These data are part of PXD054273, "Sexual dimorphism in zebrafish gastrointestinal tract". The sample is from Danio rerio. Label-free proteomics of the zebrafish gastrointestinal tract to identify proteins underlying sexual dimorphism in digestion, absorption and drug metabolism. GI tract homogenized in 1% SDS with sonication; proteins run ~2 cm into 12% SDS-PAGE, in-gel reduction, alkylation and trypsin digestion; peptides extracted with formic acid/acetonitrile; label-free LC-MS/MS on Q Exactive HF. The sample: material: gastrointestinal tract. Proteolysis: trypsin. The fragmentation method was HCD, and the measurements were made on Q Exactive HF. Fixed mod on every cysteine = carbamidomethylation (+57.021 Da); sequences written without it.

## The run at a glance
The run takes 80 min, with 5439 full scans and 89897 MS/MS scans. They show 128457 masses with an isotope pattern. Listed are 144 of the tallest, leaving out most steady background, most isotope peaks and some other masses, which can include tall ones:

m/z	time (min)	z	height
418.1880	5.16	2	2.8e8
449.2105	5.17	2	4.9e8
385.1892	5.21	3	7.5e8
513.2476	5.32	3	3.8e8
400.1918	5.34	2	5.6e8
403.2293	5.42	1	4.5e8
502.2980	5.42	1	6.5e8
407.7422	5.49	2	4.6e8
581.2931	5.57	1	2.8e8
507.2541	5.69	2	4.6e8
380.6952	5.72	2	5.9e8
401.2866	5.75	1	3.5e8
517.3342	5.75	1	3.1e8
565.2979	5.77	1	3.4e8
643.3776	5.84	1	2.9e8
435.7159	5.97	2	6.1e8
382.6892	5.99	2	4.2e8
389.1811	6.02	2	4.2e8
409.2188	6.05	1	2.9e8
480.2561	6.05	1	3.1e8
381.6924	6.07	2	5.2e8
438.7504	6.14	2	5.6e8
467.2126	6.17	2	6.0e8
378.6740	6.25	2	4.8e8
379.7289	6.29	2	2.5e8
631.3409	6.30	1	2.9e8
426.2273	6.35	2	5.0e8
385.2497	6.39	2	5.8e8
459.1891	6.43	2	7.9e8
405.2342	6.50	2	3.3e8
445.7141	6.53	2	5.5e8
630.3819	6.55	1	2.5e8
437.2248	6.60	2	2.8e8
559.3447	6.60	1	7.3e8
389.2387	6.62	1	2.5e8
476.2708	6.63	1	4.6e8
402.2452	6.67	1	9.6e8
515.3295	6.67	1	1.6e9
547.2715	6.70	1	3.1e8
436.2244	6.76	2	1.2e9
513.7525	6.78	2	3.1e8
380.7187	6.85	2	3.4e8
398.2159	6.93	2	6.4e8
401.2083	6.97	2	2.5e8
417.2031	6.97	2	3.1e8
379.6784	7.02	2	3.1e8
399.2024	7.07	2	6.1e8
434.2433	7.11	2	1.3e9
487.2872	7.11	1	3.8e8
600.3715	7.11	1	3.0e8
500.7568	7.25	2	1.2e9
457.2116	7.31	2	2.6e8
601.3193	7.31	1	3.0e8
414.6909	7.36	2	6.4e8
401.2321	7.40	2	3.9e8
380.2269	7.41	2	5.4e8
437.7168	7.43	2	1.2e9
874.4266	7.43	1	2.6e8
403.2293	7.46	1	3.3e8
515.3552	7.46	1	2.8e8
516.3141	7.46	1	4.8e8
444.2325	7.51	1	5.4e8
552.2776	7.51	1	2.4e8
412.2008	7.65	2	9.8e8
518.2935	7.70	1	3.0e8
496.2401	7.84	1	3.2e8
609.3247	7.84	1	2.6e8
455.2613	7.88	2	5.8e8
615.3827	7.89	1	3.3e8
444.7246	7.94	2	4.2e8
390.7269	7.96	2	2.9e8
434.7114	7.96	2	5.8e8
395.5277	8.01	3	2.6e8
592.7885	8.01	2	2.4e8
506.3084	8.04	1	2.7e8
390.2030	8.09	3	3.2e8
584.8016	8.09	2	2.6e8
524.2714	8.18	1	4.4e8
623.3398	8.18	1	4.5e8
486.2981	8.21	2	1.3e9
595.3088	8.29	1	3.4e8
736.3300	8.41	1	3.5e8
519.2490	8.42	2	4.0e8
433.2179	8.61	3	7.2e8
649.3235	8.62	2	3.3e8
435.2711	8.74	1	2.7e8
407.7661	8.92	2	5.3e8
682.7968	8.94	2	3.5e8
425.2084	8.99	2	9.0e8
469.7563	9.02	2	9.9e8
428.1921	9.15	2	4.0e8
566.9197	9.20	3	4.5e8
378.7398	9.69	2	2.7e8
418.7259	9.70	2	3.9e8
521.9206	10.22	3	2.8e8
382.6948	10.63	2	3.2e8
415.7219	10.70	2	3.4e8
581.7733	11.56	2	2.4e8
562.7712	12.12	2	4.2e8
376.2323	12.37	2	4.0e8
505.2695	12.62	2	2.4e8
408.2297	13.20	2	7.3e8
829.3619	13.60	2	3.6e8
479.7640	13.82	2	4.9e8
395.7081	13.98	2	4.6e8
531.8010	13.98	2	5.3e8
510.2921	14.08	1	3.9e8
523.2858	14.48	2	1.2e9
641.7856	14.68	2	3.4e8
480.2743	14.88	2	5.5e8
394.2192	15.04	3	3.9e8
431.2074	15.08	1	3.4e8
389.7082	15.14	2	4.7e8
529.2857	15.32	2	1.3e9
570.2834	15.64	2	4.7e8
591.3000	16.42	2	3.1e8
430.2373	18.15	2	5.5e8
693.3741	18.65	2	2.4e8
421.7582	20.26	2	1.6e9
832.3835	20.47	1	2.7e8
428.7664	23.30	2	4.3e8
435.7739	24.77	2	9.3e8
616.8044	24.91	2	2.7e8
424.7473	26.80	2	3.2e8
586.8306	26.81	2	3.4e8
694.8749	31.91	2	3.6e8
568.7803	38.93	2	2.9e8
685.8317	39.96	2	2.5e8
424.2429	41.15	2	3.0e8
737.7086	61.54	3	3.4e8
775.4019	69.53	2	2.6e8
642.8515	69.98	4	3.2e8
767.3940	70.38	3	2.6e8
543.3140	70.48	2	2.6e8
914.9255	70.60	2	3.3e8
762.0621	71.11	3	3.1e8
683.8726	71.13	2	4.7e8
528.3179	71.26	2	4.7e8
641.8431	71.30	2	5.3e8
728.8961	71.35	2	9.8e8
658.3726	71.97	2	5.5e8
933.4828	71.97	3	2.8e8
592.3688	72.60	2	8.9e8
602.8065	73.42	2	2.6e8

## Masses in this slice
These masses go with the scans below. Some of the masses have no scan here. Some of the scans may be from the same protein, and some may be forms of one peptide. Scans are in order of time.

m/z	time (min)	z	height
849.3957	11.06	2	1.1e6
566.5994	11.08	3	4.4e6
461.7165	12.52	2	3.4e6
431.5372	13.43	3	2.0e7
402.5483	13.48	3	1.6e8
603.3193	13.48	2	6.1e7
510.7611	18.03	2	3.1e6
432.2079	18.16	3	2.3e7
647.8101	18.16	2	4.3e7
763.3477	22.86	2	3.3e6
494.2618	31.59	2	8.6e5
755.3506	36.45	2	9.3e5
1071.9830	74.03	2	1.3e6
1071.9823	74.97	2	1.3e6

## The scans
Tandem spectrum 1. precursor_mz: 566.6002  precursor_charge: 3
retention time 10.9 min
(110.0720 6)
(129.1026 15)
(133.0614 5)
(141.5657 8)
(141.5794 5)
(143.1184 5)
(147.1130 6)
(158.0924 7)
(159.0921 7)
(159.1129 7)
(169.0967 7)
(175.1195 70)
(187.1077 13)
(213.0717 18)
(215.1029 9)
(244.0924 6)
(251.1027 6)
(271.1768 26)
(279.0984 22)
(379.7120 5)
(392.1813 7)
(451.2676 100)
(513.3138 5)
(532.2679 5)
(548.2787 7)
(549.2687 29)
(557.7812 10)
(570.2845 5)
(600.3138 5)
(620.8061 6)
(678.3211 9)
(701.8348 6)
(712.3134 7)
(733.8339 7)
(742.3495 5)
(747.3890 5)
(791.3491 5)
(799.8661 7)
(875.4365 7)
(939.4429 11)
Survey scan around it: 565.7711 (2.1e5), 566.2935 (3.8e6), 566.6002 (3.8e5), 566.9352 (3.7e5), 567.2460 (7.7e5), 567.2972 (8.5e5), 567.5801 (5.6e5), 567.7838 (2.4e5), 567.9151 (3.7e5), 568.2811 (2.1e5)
Best hit: VDQDTTVQVDM[Oxidation]M[Oxidation]KR (prob. 0.99)
What each peak is:
m/z 175.12: y1
m/z 712.31: y5
m/z 939.44: y7
m/z 570.28: y9^2+
m/z 620.81: y10^2+
m/z 678.32: y11^2+
m/z 742.35: y12^2+
m/z 799.87: y13^2+
m/z 215.10: b2
m/z 158.09: y1-NH3
m/z 747.39: y6-CH4SO
m/z 733.83: y12-NH3^2+
m/z 791.35: y13-NH3^2+
m/z 187.11: a2

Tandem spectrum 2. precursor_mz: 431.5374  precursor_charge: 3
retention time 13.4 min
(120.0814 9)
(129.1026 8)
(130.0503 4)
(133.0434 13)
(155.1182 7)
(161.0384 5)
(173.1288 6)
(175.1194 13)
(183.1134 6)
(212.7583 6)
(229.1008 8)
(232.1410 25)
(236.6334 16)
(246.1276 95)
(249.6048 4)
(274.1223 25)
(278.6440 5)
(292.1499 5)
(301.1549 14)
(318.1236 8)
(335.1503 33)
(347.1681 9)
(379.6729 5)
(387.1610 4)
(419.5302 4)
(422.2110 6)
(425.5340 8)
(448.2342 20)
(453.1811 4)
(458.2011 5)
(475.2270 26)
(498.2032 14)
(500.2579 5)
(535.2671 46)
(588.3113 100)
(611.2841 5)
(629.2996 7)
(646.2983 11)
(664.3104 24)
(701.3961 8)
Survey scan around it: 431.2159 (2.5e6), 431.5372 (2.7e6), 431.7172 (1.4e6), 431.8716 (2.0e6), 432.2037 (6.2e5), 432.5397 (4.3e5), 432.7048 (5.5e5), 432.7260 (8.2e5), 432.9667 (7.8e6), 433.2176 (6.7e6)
Best hit: M[Oxidation]KE[Dehydrated]LEESICR (prob. 0.65); or M[Oxidation]KELE[Dehydrated]ESICR (prob. 0.20); or anything else (prob. 0.15)
The site of the modification is ambiguous.
What each peak is, assuming the first:
m/z 175.12: y1
m/z 335.15: y2
m/z 448.23: y3
m/z 535.27: y4
m/z 664.31: y5
m/z 500.26: b4
m/z 629.30: b5
m/z 379.67: b6^2+
m/z 318.12: y2-NH3
m/z 646.30: y5-H2O
m/z 611.28: b5-H2O
m/z 425.53: precursor-H2O^3+
m/z 133.04: imm. C(cam)

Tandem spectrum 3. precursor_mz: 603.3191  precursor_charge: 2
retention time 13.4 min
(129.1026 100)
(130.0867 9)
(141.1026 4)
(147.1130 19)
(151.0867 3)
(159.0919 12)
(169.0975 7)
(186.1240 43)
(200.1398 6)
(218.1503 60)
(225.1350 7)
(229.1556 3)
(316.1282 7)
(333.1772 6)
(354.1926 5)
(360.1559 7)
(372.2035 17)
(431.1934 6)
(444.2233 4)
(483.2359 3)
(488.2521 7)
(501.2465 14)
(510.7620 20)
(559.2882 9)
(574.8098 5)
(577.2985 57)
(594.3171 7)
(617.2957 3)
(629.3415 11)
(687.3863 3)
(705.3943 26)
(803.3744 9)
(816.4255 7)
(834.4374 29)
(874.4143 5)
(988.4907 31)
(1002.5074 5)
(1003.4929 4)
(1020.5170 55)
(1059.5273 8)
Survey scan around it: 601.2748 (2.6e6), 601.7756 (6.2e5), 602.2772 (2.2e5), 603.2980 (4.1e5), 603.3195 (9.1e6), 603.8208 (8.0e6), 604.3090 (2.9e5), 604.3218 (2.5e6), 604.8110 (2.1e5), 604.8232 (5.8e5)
Best hit: GKWEKPFDAK (prob. 0.99)
What each peak is:
m/z 147.11: y1
m/z 218.15: y2
m/z 333.18: y3
m/z 577.30: y5
m/z 705.39: y6
m/z 834.44: y7
m/z 1020.52: y8
m/z 510.76: y8^2+
m/z 574.81: y9^2+
m/z 186.12: b2
m/z 372.20: b3
m/z 501.25: b4
m/z 629.34: b5
m/z 988.49: b8
m/z 1059.53: b9
m/z 129.10: y1-H2O
m/z 130.09: y1-NH3
m/z 200.14: y2-H2O
m/z 559.29: y5-H2O
m/z 687.39: y6-H2O
m/z 816.43: y7-H2O
m/z 1002.51: y8-H2O
m/z 1003.49: y8-NH3
m/z 169.10: b2-NH3
m/z 354.19: b3-H2O
m/z 483.24: b4-H2O
m/z 594.32: precursor-H2O^2+
m/z 316.13: int(WE)
m/z 360.16: int(PFD)
m/z 431.19: int(PFDA)
m/z 444.22: int(KWE)
m/z 488.25: int(KPFD)
m/z 159.09: imm. W

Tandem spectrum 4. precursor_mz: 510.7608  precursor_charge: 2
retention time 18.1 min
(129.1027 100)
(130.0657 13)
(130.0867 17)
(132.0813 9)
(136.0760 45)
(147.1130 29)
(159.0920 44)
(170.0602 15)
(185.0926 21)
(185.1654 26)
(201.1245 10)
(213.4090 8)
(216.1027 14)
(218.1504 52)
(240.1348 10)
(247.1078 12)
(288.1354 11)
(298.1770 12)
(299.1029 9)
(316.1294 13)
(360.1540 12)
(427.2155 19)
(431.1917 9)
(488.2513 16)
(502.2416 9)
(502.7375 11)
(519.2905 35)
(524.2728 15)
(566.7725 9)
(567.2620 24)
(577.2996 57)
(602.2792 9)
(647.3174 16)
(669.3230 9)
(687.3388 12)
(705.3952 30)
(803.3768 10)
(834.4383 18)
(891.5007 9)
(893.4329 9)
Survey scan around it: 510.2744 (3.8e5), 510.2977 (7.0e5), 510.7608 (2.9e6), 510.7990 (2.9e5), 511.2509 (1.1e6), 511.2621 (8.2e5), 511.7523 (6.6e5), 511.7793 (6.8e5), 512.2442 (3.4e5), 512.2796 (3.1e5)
Compared with scan 3, the neutral mass is about 185.12 Da lighter. Recurring here: that scan's y1, y2, y5, y6 and y7. Shifted by that mass: scan 3's b4 to 316.13 (b2 here), b8 to 803.38 (b6 here).
Best hit: WEKPFDAK (prob. 0.99)
What each peak is:
m/z 147.11: y1
m/z 218.15: y2
m/z 577.30: y5
m/z 705.40: y6
m/z 834.44: y7
m/z 316.13: b2
m/z 803.38: b6
m/z 129.10: y1-H2O
m/z 130.09: y1-NH3
m/z 201.12: y2-NH3
m/z 288.14: a2
m/z 360.15: int(PFD)
m/z 431.19: int(PFDA)
m/z 488.25: int(KPFD)
m/z 159.09: imm. W

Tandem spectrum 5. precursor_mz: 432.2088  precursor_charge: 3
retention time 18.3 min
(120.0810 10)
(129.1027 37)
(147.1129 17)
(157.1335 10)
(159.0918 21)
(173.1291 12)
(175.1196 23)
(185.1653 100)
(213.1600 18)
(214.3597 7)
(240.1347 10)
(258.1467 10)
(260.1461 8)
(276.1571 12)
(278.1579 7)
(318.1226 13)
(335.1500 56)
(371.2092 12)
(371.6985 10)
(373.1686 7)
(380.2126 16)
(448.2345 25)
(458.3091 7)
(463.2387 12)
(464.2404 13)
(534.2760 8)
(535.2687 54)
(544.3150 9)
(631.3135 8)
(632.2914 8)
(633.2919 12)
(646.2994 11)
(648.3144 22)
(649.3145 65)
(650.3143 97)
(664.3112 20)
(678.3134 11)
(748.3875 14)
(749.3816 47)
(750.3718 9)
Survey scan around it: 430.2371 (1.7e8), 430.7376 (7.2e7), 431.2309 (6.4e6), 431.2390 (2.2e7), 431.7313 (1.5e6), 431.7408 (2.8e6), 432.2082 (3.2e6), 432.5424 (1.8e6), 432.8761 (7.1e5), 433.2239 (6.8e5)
Best hit: MKELEESICR (prob. 0.99)
What each peak is:
m/z 175.12: y1
m/z 335.15: y2
m/z 448.23: y3
m/z 535.27: y4
m/z 664.31: y5
m/z 260.15: b2
m/z 631.31: b5
m/z 318.12: y2-NH3
m/z 646.30: y5-H2O

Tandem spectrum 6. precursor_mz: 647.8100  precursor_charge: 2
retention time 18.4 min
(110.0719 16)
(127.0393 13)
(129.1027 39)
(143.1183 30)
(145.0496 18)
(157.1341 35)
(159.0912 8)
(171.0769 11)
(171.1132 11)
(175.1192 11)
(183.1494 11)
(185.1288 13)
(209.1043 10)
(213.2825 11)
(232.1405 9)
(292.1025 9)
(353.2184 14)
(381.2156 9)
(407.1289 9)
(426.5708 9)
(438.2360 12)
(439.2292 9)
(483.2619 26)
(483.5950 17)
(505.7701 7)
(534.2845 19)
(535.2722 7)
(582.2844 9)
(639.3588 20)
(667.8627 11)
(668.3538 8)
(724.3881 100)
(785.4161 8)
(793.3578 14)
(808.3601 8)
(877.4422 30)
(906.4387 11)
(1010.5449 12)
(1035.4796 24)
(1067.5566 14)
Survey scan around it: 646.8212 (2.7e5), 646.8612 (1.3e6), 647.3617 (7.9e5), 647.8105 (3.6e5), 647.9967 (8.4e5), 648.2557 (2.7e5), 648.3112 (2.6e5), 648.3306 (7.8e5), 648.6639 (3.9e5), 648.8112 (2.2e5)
Best hit: MKELEESICR (prob. 0.90)
What each peak is:
m/z 175.12: y1
m/z 535.27: y4
m/z 793.36: y6
m/z 906.44: y7
m/z 1035.48: y8
m/z 582.28: y9^2+

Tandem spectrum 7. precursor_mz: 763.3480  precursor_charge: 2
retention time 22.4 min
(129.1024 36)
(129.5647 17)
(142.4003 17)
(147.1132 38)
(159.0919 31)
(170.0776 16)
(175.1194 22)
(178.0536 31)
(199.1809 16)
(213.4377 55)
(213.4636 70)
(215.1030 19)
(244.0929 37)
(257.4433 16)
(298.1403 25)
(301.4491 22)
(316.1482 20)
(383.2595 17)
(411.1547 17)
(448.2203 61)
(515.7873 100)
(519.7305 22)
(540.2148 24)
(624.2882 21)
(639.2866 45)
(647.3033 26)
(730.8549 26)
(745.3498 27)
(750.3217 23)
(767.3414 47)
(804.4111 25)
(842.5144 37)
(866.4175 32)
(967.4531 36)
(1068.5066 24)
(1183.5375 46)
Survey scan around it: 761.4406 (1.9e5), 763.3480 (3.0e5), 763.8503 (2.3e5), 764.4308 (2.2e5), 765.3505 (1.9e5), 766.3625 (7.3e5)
Against scan 1, the neutral mass is about 172.10 Da lighter. Shared peaks include that scan's b2. Shifted by that mass: that scan's y5 to 540.21 (y4 here), y7 to 767.34 (y6 here).
Best hit: VDQDTTVQVDM[Oxidation]MK (prob. 0.55); or VDQDTTVQVDMM[Oxidation]K (prob. 0.45)
The site of the modification is ambiguous.
What each peak is, assuming the first:
m/z 147.11: y1
m/z 540.21: y4
m/z 639.29: y5
m/z 767.34: y6
m/z 866.42: y7
m/z 967.45: y8
m/z 1068.51: y9
m/z 1183.54: y10
m/z 215.10: b2
m/z 129.10: y1-H2O
m/z 750.32: y6-NH3
m/z 647.30: y11-H2O^2+

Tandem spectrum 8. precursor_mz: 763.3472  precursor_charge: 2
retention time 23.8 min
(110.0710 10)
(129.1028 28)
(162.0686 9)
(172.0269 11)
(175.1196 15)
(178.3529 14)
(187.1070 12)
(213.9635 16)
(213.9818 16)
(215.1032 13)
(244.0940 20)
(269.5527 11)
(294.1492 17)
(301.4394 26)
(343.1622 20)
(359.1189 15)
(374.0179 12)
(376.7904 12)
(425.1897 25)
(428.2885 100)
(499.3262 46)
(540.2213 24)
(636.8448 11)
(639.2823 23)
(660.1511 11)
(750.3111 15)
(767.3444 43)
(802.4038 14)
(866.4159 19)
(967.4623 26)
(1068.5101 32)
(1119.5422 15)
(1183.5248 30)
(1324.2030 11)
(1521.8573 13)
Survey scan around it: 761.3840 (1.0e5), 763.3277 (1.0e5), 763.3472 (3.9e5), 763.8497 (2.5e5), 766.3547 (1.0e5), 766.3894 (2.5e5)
Compared with scan 1, this peptide measures about 172.10 Da lighter. Recurring here: that scan's b2. Shifted by that mass: that scan's y5 to 540.22 (y4 here), y7 to 767.34 (y6 here).
Best hit: VDQDTTVQVDMM[Oxidation]K (prob. 0.90); or VDQDTTVQVDM[Oxidation]MK (prob. 0.10)
The site of the modification is ambiguous.
What each peak is, assuming the first:
m/z 294.15: y2
m/z 425.19: y3
m/z 540.22: y4
m/z 639.28: y5
m/z 767.34: y6
m/z 866.42: y7
m/z 967.46: y8
m/z 1068.51: y9
m/z 215.10: b2
m/z 343.16: b3
m/z 129.10: y1-H2O
m/z 750.31: y6-NH3
m/z 1119.54: y10-CH4SO
m/z 187.11: a2
m/z 244.09: int(DQ)
m/z 359.12: int(DQD)

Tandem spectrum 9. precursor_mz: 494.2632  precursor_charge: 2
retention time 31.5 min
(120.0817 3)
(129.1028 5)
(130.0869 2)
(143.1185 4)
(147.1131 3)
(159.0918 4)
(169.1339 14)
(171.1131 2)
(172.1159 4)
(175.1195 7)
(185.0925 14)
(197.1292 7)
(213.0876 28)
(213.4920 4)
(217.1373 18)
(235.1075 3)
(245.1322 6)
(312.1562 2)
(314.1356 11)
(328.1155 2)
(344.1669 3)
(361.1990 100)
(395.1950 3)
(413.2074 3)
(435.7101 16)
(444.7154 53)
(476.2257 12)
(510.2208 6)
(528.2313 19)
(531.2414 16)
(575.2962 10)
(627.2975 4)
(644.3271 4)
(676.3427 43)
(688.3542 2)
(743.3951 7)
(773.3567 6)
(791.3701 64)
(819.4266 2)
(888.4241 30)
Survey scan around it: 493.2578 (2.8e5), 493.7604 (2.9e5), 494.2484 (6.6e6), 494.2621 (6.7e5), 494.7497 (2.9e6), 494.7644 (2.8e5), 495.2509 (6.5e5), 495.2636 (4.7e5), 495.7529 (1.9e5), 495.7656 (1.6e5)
Best hit: MIVLPDDGK (prob. 0.85); or anything else (prob. 0.15)
What each peak is:
m/z 147.11: y1
m/z 531.24: y5
m/z 644.33: y6
m/z 743.40: y7
m/z 245.13: b2
m/z 129.10: y1-H2O
m/z 130.09: y1-NH3
m/z 627.30: y6-NH3
m/z 217.14: a2

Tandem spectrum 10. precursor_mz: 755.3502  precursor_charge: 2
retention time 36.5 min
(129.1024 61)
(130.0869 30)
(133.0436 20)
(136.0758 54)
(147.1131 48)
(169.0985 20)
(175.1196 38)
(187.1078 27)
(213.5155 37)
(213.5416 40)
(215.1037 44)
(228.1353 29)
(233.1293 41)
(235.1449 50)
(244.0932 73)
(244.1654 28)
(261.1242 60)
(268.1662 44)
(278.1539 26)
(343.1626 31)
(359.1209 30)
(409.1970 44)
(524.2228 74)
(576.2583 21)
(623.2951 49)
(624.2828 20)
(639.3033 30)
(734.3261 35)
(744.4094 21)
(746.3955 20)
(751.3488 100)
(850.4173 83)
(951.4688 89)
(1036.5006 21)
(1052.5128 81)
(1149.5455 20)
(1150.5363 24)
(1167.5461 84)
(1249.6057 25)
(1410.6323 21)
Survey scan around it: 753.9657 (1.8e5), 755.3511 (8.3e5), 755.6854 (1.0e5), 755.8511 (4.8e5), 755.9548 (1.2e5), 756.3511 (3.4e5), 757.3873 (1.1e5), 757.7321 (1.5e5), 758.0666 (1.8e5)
Against scan 8, this peptide measures about 15.99 Da lighter. Shared peaks include scan 8's b2 and b3. Moved by the same mass: that scan's y2 to 278.15, y3 to 409.20, y4 to 524.22, y5 to 623.30, y6 to 751.35.
Best hit: VDQDTTVQVDMMK (prob. 0.99)
What each peak is:
m/z 147.11: y1
m/z 278.15: y2
m/z 409.20: y3
m/z 524.22: y4
m/z 623.30: y5
m/z 751.35: y6
m/z 850.42: y7
m/z 951.47: y8
m/z 1052.51: y9
m/z 1167.55: y10
m/z 1410.63: y12
m/z 215.10: b2
m/z 343.16: b3
m/z 129.10: y1-H2O
m/z 130.09: y1-NH3
m/z 261.12: y2-NH3
m/z 734.33: y6-NH3
m/z 1149.55: y10-H2O
m/z 639.30: y11-H2O^2+
m/z 187.11: a2
m/z 228.14: int(VQ)
m/z 244.09: int(DQ)
m/z 359.12: int(DQD)

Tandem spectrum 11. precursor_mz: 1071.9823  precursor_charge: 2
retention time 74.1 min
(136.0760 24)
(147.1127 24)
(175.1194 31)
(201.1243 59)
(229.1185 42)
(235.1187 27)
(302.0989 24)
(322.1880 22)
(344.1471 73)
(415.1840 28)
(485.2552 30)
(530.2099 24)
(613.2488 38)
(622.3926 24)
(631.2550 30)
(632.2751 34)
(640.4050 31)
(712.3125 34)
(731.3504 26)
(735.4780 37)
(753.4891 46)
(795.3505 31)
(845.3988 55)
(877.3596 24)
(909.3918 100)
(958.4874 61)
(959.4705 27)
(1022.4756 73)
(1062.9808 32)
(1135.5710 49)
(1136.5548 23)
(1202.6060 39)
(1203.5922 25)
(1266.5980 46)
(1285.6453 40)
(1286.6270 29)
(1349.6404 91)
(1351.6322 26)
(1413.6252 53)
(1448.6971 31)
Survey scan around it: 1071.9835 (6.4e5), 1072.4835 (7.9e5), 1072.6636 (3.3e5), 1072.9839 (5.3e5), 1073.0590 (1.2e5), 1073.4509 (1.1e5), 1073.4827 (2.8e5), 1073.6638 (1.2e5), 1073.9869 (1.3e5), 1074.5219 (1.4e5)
Best hit: DLDADTVM[Oxidation]MLINYM[Oxidation]YFR (prob. 0.99)
What each peak is:
m/z 175.12: y1
m/z 322.19: y2
m/z 485.26: y3
m/z 632.28: y4
m/z 795.35: y5
m/z 909.39: y6
m/z 1022.48: y7
m/z 1135.57: y8
m/z 1266.60: y9
m/z 1413.63: y10
m/z 229.12: b2
m/z 344.15: b3
m/z 415.18: b4
m/z 530.21: b5
m/z 631.26: b6
m/z 877.36: b8
m/z 731.35: y5-CH4SO
m/z 845.40: y6-CH4SO
m/z 1202.61: y9-CH4SO
m/z 1349.64: y10-CH4SO
m/z 613.25: b6-H2O
m/z 712.31: b7-H2O
m/z 201.12: a2
m/z 1062.98: precursor-H2O^2+
m/z 302.10: int(DAD)
m/z 136.08: imm. Y

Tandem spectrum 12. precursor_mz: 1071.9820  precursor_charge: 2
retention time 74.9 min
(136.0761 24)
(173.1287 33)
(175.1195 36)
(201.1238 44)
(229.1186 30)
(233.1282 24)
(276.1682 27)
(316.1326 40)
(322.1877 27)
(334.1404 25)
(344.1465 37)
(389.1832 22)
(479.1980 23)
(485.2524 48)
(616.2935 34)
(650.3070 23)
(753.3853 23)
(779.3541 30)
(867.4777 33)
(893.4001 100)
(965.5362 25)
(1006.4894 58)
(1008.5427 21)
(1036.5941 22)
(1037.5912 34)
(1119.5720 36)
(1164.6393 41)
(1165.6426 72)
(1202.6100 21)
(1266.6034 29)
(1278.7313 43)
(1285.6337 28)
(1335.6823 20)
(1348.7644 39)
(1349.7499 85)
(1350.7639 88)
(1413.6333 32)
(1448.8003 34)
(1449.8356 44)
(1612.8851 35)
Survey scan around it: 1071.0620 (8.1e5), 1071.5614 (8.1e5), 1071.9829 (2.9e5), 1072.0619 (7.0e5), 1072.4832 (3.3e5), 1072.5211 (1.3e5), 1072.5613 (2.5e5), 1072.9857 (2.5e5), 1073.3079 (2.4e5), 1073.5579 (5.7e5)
The same precursor as scan 11. A modification may sit on another residue here, which would move the fragments between the two sites. Recurring here: that scan's b2, b3, y1, y2, y3, y9 and y10.
Best hit: DLDADTVM[Oxidation]M[Oxidation]LINYMYFR (prob. 0.99)
What each peak is:
m/z 175.12: y1
m/z 322.19: y2
m/z 485.25: y3
m/z 616.29: y4
m/z 779.35: y5
m/z 893.40: y6
m/z 1006.49: y7
m/z 1119.57: y8
m/z 1266.60: y9
m/z 1413.63: y10
m/z 229.12: b2
m/z 344.15: b3
m/z 1202.61: y9-CH4SO
m/z 201.12: a2
m/z 136.08: imm. Y

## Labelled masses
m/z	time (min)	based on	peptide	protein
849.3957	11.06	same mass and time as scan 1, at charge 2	VDQDTTVQVDM[Oxidation]M[Oxidation]KR	serpina1
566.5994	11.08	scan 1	VDQDTTVQVDM[Oxidation]M[Oxidation]KR	serpina1
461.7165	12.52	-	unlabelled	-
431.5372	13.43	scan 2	M[Oxidation]KE[Dehydrated]LEESICR (site uncertain)	serpina1
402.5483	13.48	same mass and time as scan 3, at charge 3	GKWEKPFDAK	serpina1
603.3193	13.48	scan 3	GKWEKPFDAK	serpina1
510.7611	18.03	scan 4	WEKPFDAK	serpina1
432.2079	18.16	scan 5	MKELEESICR	serpina1
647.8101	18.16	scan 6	MKELEESICR	serpina1
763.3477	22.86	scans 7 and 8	VDQDTTVQVDMM[Oxidation]K (site uncertain)	serpina1
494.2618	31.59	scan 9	MIVLPDDGK	serpina1
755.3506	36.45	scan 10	VDQDTTVQVDMMK	serpina1
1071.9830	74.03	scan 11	DLDADTVM[Oxidation]MLINYM[Oxidation]YFR	serpina1
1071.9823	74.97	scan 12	DLDADTVM[Oxidation]M[Oxidation]LINYMYFR	serpina1

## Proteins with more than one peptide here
- Scans 1, 2, 3, 4, 5, 6, 7, 8, 9, 10, 11 and 12: 7 peptides of Alpha-1-antitrypsin precursor (serpina1, Q5SPJ4). These scans cover residues 211-237, 246-259 and 287-305 of its 429 residues.